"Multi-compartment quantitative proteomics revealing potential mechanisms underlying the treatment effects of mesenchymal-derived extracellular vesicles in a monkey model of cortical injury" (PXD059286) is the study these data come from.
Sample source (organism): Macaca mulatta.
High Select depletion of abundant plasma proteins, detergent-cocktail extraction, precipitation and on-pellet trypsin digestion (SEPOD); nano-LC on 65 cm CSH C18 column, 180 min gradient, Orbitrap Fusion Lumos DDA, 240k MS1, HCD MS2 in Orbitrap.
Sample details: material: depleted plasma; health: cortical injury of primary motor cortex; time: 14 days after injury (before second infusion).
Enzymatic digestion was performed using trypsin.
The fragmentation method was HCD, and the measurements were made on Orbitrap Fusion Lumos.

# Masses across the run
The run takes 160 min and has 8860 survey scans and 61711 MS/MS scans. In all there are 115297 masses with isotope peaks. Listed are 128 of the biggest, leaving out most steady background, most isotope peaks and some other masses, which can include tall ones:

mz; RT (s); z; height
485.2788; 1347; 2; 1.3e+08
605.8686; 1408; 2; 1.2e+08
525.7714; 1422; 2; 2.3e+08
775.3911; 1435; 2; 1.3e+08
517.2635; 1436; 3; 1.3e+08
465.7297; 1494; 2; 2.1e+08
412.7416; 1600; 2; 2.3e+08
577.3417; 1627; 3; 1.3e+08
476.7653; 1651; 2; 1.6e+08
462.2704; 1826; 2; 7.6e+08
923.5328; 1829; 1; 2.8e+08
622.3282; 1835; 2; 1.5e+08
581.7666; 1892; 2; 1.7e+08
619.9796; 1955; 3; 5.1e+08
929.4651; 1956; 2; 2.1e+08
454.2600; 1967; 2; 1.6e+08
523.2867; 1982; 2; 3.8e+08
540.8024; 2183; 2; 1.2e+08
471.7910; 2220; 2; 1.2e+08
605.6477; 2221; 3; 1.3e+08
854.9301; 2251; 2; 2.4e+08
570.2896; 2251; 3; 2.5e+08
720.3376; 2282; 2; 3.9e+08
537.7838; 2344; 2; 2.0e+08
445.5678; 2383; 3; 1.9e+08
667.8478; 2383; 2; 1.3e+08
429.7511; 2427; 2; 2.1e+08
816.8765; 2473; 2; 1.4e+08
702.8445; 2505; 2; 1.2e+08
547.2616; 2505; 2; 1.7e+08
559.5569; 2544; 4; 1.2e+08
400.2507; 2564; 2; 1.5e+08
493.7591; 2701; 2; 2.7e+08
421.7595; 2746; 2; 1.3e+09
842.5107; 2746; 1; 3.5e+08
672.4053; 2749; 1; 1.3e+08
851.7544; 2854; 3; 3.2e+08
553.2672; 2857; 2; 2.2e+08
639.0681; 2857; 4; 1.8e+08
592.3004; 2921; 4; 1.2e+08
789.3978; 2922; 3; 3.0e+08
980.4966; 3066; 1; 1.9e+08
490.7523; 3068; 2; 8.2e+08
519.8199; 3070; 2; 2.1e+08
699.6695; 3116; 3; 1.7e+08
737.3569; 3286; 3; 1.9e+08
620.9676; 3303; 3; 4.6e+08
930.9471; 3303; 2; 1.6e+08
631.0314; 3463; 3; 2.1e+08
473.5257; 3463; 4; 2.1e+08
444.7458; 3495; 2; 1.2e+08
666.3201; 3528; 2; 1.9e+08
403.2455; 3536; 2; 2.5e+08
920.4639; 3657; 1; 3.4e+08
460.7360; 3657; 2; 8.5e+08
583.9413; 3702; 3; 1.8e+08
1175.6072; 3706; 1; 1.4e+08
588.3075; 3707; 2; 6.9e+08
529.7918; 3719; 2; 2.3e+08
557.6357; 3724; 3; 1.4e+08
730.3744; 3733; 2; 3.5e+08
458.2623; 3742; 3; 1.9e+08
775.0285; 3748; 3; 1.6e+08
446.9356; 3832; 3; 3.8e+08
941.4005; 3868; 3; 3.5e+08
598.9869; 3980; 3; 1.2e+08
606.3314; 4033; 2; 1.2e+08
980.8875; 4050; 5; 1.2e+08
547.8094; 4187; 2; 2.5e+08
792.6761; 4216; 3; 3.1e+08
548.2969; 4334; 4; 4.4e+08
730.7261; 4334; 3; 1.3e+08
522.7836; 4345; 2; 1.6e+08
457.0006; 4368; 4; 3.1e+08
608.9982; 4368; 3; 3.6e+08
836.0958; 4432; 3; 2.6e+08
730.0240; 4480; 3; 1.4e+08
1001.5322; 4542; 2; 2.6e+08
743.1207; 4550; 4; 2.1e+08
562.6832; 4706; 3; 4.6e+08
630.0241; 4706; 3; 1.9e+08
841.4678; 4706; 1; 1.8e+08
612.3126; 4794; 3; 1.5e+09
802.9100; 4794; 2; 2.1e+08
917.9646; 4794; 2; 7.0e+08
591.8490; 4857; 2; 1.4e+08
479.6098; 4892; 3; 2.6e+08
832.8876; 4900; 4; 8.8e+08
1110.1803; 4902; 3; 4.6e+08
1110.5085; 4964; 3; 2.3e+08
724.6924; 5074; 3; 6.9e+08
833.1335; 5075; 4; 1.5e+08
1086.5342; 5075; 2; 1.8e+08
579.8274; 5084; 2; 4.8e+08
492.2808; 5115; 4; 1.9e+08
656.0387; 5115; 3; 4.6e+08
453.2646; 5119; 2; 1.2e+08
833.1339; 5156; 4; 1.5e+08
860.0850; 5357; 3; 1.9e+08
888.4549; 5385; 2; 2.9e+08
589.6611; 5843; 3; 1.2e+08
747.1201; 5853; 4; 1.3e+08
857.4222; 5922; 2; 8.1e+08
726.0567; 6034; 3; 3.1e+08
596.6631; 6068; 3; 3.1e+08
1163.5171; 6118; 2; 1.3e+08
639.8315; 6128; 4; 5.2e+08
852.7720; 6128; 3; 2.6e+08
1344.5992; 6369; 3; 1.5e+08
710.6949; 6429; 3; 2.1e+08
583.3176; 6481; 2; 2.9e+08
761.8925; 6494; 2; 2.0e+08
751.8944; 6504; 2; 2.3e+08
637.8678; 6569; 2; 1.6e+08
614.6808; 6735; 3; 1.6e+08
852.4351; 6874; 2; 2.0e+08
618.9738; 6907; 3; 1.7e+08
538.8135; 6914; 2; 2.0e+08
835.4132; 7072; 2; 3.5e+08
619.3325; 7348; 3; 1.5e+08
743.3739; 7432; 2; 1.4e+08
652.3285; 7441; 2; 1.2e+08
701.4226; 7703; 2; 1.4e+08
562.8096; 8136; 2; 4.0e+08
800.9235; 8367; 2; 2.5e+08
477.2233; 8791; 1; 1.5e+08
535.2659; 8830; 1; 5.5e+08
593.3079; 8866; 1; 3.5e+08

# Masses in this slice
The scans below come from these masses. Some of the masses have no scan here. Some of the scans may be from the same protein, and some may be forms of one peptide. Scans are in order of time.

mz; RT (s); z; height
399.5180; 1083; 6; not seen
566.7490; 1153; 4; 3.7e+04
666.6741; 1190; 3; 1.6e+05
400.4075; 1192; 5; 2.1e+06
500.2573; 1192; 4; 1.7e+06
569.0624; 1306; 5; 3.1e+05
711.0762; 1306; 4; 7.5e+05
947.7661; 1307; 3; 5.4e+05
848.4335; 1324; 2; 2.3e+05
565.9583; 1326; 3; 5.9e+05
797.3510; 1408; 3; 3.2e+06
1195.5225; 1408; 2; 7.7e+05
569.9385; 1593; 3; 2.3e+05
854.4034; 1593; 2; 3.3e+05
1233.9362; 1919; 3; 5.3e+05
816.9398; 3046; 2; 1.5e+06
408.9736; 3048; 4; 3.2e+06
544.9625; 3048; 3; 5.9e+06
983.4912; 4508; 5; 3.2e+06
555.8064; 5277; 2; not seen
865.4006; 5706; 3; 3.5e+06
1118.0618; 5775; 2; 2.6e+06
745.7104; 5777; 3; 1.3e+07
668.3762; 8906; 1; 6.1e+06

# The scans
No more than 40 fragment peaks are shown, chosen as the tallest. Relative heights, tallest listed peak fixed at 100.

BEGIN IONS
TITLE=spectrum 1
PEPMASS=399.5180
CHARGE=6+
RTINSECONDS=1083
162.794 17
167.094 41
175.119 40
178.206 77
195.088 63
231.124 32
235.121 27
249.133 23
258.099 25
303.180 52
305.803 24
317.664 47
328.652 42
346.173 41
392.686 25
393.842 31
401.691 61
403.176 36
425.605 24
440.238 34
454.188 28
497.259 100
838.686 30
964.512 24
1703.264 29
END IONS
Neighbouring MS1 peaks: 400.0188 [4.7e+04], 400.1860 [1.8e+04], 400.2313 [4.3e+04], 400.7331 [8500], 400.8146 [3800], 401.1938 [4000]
Assignments:
167.094 → internal GH-CO
175.119 → y1
195.088 → internal GH
249.133 → y4 2+
303.180 → y2
317.664 → y5 2+
346.173 → y6 2+
401.691 → y7-NH3 2+
403.176 → b3
440.238 → y3
454.188 → y11 3+
497.259 → y4
Peptide call: KC[Carbamidomethyl]NLGHGHKHEC[Carbamidomethyl]DQGHGHQR
Confidence in the match: 90%
From: Cystatin kininogen-type domain-containing protein (KNG1, G7MK69)

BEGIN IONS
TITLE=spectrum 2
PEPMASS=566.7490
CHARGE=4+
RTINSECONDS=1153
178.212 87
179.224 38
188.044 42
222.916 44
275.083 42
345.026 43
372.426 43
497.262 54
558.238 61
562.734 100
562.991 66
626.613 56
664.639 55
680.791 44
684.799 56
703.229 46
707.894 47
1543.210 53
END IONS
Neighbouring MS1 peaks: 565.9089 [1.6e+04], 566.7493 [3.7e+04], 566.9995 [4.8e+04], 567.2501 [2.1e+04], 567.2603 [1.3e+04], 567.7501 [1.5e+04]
Assignments:
275.083 → b2
497.262 → y4
680.791 → y11 2+
Peptide call: C[Carbamidomethyl]NLGHGHKHEC[Carbamidomethyl]DQGHGHQR
Confidence in the match: 60%
From: Cystatin kininogen-type domain-containing protein (KNG1, G7MK69), if the peptide is right

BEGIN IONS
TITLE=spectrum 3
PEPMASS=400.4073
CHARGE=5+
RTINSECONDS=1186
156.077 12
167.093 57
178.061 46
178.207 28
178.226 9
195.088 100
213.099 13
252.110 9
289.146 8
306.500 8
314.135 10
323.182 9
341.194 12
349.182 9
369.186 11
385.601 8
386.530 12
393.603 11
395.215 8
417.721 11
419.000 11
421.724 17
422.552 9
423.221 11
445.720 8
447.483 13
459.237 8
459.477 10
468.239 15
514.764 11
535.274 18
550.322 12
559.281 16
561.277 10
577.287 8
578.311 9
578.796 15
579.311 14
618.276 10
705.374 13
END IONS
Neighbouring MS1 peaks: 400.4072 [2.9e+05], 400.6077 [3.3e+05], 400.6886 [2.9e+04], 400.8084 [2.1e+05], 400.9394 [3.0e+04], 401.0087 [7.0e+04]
Assignments:
167.093 → a2
195.088 → b2
252.110 → b3
323.182 → y3-H2O
341.194 → y3
421.724 → y8 2+
514.764 → b10 2+
535.274 → y5
550.322 → a6
578.311 → b6
578.796 → b11 2+
705.374 → y7
Peptide call: GHGLGRGHQQQHGLGHGHK
Confidence in the match: 90%
From: Cystatin kininogen-type domain-containing protein (KNG1, G7MK69)

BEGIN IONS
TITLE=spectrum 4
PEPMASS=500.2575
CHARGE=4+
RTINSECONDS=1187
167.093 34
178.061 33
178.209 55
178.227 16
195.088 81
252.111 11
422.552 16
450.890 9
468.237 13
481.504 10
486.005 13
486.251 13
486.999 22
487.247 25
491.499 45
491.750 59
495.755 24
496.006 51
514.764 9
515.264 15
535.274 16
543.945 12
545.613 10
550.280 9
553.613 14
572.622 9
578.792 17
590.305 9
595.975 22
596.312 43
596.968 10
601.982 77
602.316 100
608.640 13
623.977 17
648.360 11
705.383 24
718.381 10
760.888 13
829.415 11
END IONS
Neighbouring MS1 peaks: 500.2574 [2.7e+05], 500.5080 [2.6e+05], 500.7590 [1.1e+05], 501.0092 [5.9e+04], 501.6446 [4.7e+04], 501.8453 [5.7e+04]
The same neutral mass as scan 3, in a different charge state and at about the same time. Shared peaks include scan 3's b2, b3, b10 2+, b11 2+, y5 and y7.
Assignments:
167.093 → a2
195.088 → b2
252.111 → b3
450.890 → b13 3+
486.005 → y18 4+
486.251 → y18 4+ isotope
495.755 → p-H2O 4+
496.006 → p-NH3 4+
514.764 → b10 2+
535.274 → y5
578.792 → b11 2+
601.982 → y17 3+
602.316 → y17 3+ isotope
648.360 → y6
705.383 → y7
760.888 → b15 2+
829.415 → b16 2+
Peptide call: GHGLGRGHQQQHGLGHGHK
Confidence in the match: 99%
From: Cystatin kininogen-type domain-containing protein (KNG1, G7MK69)

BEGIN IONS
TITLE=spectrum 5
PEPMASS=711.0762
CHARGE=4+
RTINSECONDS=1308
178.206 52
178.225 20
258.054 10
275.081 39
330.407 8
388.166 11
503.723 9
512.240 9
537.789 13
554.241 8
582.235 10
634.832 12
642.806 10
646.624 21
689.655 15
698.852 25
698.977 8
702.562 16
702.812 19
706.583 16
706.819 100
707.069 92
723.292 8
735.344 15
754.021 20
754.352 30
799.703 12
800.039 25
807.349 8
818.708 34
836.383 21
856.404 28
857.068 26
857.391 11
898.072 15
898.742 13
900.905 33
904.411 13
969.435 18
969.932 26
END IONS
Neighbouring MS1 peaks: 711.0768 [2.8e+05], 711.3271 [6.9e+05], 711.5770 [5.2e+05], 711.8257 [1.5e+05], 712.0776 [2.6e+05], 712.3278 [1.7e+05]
Assignments:
258.054 → b2-NH3
275.081 → b2
388.166 → b3
512.240 → b9-H2O 2+
537.789 → y10 2+
634.832 → y12 2+
646.624 → y17 3+
698.852 → y13 2+
706.819 → p-NH3 4+
707.069 → p-NH3 4+ isotope
723.292 → b12 2+
754.021 → y20 3+
754.352 → y20 3+ isotope
799.703 → y21 3+
800.039 → y21 3+ isotope
818.708 → y22 3+
836.383 → y15 2+
856.404 → y23 3+
900.905 → y16 2+
904.411 → b8
969.435 → y17 2+
969.932 → y17 2+ isotope
Peptide call: C[Carbamidomethyl]NLGHGHKHEC[Carbamidomethyl]DQGHGHQRGHGLGR
Confidence in the match: 90%
From: Cystatin kininogen-type domain-containing protein (KNG1, G7MK69)

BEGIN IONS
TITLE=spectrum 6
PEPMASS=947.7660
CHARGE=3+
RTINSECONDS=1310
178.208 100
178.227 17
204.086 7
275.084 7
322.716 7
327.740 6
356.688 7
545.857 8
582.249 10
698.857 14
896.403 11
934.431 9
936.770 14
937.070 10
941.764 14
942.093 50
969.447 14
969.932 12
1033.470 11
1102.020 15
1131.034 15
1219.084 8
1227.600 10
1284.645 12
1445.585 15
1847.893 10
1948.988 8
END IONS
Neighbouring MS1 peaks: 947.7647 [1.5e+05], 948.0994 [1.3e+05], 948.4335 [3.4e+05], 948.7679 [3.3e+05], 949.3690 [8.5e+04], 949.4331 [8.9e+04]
The same neutral mass as scan 5, in a different charge state and at about the same time. The peaks in common include scan 5's b2, y13 2+ and y17 2+.
Assignments:
275.084 → b2
582.249 → b5
698.857 → y13 2+
941.764 → p-H2O 3+
942.093 → p-NH3 3+
969.447 → y17 2+
1033.470 → y18 2+
1102.020 → y19 2+
1445.585 → b12
Peptide call: C[Carbamidomethyl]NLGHGHKHEC[Carbamidomethyl]DQGHGHQRGHGLGR
Confidence in the match: 90%
From: Cystatin kininogen-type domain-containing protein (KNG1, G7MK69)

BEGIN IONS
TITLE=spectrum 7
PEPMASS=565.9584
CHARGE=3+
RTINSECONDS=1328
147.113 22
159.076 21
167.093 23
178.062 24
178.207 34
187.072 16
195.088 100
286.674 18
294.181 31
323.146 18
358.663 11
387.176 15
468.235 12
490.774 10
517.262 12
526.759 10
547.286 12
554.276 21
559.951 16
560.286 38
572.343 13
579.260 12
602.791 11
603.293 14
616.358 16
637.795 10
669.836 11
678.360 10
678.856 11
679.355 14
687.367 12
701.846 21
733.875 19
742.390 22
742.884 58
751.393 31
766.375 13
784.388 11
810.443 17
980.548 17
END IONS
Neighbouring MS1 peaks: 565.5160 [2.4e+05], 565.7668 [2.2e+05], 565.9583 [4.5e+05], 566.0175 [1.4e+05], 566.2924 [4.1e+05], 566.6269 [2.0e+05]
Assignments:
147.113 → y1
167.093 → a2
195.088 → b2
294.181 → y2
323.146 → b3
358.663 → b6 2+
387.176 → b7 2+
490.774 → y9 2+
559.951 → p-H2O 3+
560.286 → p-NH3 3+
579.260 → b5
616.358 → y5
637.795 → b12 2+
678.856 → y12-NH3 2+
679.355 → y12-NH3 2+ isotope
687.367 → y12 2+
701.846 → b13 2+
742.884 → y13-NH3 2+
751.393 → y13 2+
766.375 → b14-H2O 2+
810.443 → y7
980.548 → y9
Peptide call: GHQQQHGLGHGHKFK
Confidence in the match: 99%
From: Cystatin kininogen-type domain-containing protein (KNG1, G7MK69)

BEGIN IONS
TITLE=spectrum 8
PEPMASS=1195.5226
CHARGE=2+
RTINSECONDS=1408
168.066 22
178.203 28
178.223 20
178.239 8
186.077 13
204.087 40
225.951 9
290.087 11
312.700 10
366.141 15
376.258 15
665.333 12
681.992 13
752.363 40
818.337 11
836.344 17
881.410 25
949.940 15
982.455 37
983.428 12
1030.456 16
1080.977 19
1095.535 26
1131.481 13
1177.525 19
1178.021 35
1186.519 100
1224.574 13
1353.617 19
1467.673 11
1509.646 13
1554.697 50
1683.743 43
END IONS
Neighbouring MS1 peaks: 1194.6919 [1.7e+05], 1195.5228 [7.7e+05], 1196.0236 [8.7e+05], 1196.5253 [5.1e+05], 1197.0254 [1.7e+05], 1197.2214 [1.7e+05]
Assignments:
376.258 → y3
665.333 → y5
752.363 → y6
818.337 → b7-H2O
836.344 → b7
881.410 → y7
949.940 → y16 2+
982.455 → y8
1095.535 → y9
1186.519 → p-H2O 2+
1224.574 → y10
1353.617 → y11
1467.673 → y12
1509.646 → b13
1554.697 → y13
1683.743 → y14
Peptide call: ETTC[Carbamidomethyl]SKESNEELTESC[Carbamidomethyl]ETKK
Confidence in the match: 99%
From: Cystatin kininogen-type domain-containing protein (KNG1, G7MK69)

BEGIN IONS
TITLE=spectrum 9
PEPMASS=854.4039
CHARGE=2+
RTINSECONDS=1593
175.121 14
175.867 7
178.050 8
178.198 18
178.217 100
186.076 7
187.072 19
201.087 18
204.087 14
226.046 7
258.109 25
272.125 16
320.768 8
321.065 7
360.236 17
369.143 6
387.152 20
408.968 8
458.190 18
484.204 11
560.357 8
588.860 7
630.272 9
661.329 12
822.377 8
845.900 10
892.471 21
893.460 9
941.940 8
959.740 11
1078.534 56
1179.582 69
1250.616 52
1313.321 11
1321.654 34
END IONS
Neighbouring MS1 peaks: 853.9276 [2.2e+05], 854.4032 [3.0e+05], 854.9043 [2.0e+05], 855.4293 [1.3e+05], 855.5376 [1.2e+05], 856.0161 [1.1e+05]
Assignments:
175.121 → y1
187.072 → b2
201.087 → internal AE
258.109 → b3
272.125 → internal AAE
360.236 → y3
369.143 → b4-H2O
387.152 → b4
458.190 → b5
560.357 → y5
630.272 → b7
661.329 → y13 2+
845.900 → p-NH3 2+
892.471 → y8
1078.534 → y10
1179.582 → y11
1250.616 → y12
1321.654 → y13
Peptide call: DAAEAATGEC[Carbamidomethyl]TATVGKR
Confidence in the match: 99%
From: Cystatin kininogen-type domain-containing protein (KNG1, G7MK69)

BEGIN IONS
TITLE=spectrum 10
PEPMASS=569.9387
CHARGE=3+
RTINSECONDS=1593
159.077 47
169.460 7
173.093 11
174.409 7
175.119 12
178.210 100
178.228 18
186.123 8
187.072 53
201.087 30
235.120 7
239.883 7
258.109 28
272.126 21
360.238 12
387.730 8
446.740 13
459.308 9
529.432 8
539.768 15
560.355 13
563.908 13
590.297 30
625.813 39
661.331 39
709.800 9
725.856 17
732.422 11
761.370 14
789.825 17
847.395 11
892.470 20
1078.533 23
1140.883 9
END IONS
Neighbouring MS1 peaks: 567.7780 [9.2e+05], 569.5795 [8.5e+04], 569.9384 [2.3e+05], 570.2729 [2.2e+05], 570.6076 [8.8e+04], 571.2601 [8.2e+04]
Same neutral mass as scan 9, at another charge and at about the same time. Recurring here: scan 9's b2, b3, y1, y3, y5, y8, y10 and y13 2+.
Assignments:
159.077 → a2
173.093 → internal AT
175.119 → y1
186.123 → internal GK
187.072 → b2
201.087 → internal AE
258.109 → b3
272.126 → internal AAE
360.238 → y3
446.740 → y8 2+
459.308 → y4
539.768 → y10 2+
560.355 → y5
590.297 → y11 2+
625.813 → y12 2+
661.331 → y13 2+
725.856 → y14 2+
761.370 → y15 2+
892.470 → y8
1078.533 → y10
Peptide call: DAAEAATGEC[Carbamidomethyl]TATVGKR
Confidence in the match: 99%
From: Cystatin kininogen-type domain-containing protein (KNG1, G7MK69)

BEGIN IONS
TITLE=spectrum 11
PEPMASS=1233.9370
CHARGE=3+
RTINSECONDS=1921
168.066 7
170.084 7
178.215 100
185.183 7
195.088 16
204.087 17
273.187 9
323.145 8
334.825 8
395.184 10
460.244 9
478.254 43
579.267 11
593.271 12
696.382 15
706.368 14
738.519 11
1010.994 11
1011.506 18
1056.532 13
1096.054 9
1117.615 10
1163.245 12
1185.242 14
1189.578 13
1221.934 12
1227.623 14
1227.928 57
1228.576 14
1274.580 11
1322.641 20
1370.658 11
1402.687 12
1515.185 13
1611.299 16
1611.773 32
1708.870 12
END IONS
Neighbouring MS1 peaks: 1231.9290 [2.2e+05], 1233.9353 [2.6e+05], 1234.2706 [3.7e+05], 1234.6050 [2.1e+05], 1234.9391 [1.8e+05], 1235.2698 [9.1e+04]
Assignments:
195.088 → b2
323.145 → b3
460.244 → y4-H2O
478.254 → y4
579.267 → b5
593.271 → y5
706.368 → y6
1010.994 → b18 2+
1056.532 → y10
1189.578 → b21 2+
1227.928 → p-NH3 3+
1274.580 → b12
1370.658 → b25-NH3 2+
1402.687 → b13
1611.299 → b29 2+
Peptide call: GHQQQHGLGHGHKFKLDDDLEHQGGHVLDHGHK isolated at M+1
Confidence in the match: 85%
From: Cystatin kininogen-type domain-containing protein (KNG1, G7MK69)

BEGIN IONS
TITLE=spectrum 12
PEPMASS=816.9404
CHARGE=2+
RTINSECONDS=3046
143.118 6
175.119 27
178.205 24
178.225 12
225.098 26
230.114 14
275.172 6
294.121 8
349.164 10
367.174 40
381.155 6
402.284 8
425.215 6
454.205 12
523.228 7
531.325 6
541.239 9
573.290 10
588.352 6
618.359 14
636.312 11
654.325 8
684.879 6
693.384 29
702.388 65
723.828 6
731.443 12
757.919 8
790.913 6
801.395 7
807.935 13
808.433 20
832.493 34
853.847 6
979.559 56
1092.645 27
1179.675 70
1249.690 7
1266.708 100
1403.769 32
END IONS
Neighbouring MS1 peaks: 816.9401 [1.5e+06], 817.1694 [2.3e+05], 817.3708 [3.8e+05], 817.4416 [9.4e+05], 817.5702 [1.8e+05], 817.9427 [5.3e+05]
Assignments:
175.119 → y1
225.098 → internal HS
230.114 → b2
349.164 → b3-H2O
367.174 → b3
402.284 → y3
425.215 → internal HSSL
454.205 → b4
523.228 → b5-H2O
531.325 → y4
541.239 → b5
618.359 → y5
636.312 → b6-H2O
654.325 → b6
693.384 → y12-H2O 2+
702.388 → y12 2+
731.443 → y6
801.395 → b7
807.935 → p-H2O 2+
808.433 → p-NH3 2+
832.493 → y7
979.559 → y8
1092.645 → y9
1179.675 → y10
1249.690 → y11-NH3
1266.708 → y11
1403.769 → y12
Peptide call: TQHSSLFTLSEVKR
Confidence in the match: 99%
From: Cystatin kininogen-type domain-containing protein (KNG1, G7MK69)

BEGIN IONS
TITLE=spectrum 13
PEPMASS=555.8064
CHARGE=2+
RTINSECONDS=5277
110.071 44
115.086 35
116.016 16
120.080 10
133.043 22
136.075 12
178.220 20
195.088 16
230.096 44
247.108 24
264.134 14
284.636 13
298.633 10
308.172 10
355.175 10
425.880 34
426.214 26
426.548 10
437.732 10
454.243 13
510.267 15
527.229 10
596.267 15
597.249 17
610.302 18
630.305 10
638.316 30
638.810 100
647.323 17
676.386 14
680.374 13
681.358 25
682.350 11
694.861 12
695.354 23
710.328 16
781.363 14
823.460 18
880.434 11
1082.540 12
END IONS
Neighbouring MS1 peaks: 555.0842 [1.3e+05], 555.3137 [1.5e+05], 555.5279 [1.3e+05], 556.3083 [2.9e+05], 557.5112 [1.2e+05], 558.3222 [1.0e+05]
Assignments:
120.080 → imm(F)
676.386 → y6
823.460 → y7
Peptide call: SSLFTLSEVK
Confidence in the match: 60%
From: Cystatin kininogen-type domain-containing protein (KNG1, G7MK69), if the peptide is right

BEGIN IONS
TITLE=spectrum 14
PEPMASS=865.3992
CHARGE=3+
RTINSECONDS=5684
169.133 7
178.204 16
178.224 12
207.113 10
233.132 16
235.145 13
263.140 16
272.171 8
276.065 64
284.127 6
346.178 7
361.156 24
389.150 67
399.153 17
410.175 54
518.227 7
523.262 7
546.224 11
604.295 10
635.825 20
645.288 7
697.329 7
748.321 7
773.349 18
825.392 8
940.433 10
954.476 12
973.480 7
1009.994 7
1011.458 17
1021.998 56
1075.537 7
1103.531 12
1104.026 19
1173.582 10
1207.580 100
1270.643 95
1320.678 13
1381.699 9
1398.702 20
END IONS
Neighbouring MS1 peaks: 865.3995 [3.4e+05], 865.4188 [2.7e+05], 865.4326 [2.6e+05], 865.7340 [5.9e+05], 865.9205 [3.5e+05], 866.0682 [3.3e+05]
Assignments:
272.171 → y2
276.065 → b2
284.127 → internal PGE
361.156 → a3
389.150 → b3
399.153 → internal PGED
546.224 → internal PGEDF
635.825 → y11 2+
645.288 → internal PGEDFV
748.321 → y6
973.480 → y17 2+
1021.998 → y18 2+
1103.531 → y19 2+
1104.026 → y19 2+ isotope
1173.582 → y10
1270.643 → y11
1398.702 → y12
Peptide call: C[Carbamidomethyl]DIYPGEDFVQPPSKIC[Carbamidomethyl]VGC[Carbamidomethyl]PR
Confidence in the match: 90%
From: Cystatin kininogen-type domain-containing protein (KNG1, G7MK69)

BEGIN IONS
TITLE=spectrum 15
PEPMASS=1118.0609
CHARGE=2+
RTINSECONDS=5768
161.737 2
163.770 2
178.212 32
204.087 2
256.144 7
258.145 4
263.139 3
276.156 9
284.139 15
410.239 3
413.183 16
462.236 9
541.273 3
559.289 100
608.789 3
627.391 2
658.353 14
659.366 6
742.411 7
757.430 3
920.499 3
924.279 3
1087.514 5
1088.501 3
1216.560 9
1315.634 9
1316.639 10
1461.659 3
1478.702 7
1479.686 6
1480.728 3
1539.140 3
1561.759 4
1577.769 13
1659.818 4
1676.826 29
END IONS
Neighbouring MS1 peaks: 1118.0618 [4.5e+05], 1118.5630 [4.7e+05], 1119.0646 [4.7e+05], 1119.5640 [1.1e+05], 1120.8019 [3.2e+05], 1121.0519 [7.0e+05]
Assignments:
256.144 → internal PW-CO
258.145 → y2-H2O
263.139 → internal VY
276.156 → y2
284.139 → internal PW
410.239 → b4-NH3
413.183 → internal PWE
462.236 → y3
541.273 → y4-H2O
559.289 → y4
608.789 → b11 2+
627.391 → b6
658.353 → y5
742.411 → b7
757.430 → y6
920.499 → y7
1087.514 → b10
1216.560 → b11
1315.634 → b12
1316.639 → y11-NH3
1461.659 → b13-NH3
1478.702 → b13
1577.769 → b14
1659.818 → b15-NH3
1676.826 → b15
Peptide call: KLGQSLDC[Carbamidomethyl]NAEVYVVPWEK
Confidence in the match: 99%
From: Cystatin kininogen-type domain-containing protein (KNG1, G7MK69)

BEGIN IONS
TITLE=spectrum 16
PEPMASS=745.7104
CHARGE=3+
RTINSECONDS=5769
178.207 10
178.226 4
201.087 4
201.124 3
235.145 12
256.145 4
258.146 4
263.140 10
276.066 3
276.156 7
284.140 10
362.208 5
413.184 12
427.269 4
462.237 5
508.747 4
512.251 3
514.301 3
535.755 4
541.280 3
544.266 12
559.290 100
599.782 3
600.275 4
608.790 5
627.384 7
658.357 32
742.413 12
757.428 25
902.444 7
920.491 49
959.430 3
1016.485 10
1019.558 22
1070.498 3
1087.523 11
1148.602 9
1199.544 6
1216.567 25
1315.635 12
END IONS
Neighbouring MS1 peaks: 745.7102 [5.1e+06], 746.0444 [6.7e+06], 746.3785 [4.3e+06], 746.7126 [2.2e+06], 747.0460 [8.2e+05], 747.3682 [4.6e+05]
Same neutral mass as scan 15, at another charge and at about the same time. The peaks in common include scan 15's b11 2+, b12, y2, y3, y4, y5, y6 and y7.
Assignments:
201.087 → internal AE
201.124 → internal SL
235.145 → internal VY-CO
256.145 → internal PW-CO
258.146 → y2-H2O
263.140 → internal VY
276.066 → internal DC[Carbamidomethyl]
276.156 → y2
284.140 → internal PW
362.208 → internal VYV
413.184 → internal PWE
427.269 → b4
462.237 → y3
508.747 → b9 2+
512.251 → internal VPWE
514.301 → b5
535.755 → b10-NH3 2+
541.280 → y4-H2O
544.266 → b10 2+
559.290 → y4
599.782 → b11-H2O 2+
600.275 → b11-NH3 2+
608.790 → b11 2+
627.384 → b6
658.357 → y5
742.413 → b7
757.428 → y6
902.444 → b8
920.491 → y7
1016.485 → b9
1019.558 → y8
1070.498 → b10-NH3
1087.523 → b10
1148.602 → y9
1199.544 → b11-NH3
1216.567 → b11
1315.635 → b12
Peptide call: KLGQSLDC[Carbamidomethyl]NAEVYVVPWEK
Confidence in the match: 99%
From: Cystatin kininogen-type domain-containing protein (KNG1, G7MK69)

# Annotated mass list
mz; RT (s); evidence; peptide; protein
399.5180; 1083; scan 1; KC[Carbamidomethyl]NLGHGHKHEC[Carbamidomethyl]DQGHGHQR; KNG1
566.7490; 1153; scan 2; C[Carbamidomethyl]NLGHGHKHEC[Carbamidomethyl]DQGHGHQR (uncertain); KNG1, if the peptide is right
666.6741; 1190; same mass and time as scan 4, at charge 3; GHGLGRGHQQQHGLGHGHK; KNG1
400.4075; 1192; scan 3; GHGLGRGHQQQHGLGHGHK; KNG1
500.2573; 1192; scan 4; GHGLGRGHQQQHGLGHGHK; KNG1
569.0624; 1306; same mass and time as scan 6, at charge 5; C[Carbamidomethyl]NLGHGHKHEC[Carbamidomethyl]DQGHGHQRGHGLGR; KNG1
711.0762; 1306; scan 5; C[Carbamidomethyl]NLGHGHKHEC[Carbamidomethyl]DQGHGHQRGHGLGR; KNG1
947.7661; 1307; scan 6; C[Carbamidomethyl]NLGHGHKHEC[Carbamidomethyl]DQGHGHQRGHGLGR; KNG1
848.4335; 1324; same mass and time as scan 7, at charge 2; GHQQQHGLGHGHKFK; KNG1
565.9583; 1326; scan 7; GHQQQHGLGHGHKFK; KNG1
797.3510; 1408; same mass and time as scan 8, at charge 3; ETTC[Carbamidomethyl]SKESNEELTESC[Carbamidomethyl]ETKK; KNG1
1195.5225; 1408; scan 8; ETTC[Carbamidomethyl]SKESNEELTESC[Carbamidomethyl]ETKK; KNG1
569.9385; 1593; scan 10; DAAEAATGEC[Carbamidomethyl]TATVGKR; KNG1
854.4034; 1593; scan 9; DAAEAATGEC[Carbamidomethyl]TATVGKR; KNG1
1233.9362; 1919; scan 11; GHQQQHGLGHGHKFKLDDDLEHQGGHVLDHGHK isolated at M+1; KNG1
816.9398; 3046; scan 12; TQHSSLFTLSEVKR; KNG1
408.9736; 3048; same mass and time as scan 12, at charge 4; TQHSSLFTLSEVKR; KNG1
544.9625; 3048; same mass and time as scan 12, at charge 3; TQHSSLFTLSEVKR; KNG1
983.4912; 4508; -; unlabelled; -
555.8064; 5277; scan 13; SSLFTLSEVK (uncertain); KNG1, if the peptide is right
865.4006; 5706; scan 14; C[Carbamidomethyl]DIYPGEDFVQPPSKIC[Carbamidomethyl]VGC[Carbamidomethyl]PR; KNG1
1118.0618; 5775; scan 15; KLGQSLDC[Carbamidomethyl]NAEVYVVPWEK; KNG1
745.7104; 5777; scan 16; KLGQSLDC[Carbamidomethyl]NAEVYVVPWEK; KNG1
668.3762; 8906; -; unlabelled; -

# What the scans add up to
- Scans 1, 3, 4, 5, 6, 7, 8, 9, 10, 11, 12, 14, 15 and 16: 10 peptides of Cystatin kininogen-type domain-containing protein (KNG1, G7MK69). These scans cover residues 98-114, 171-184, 248-269, 325-362 and 438-496 of its 644 residues. Scans 2 and 13 may belong here too.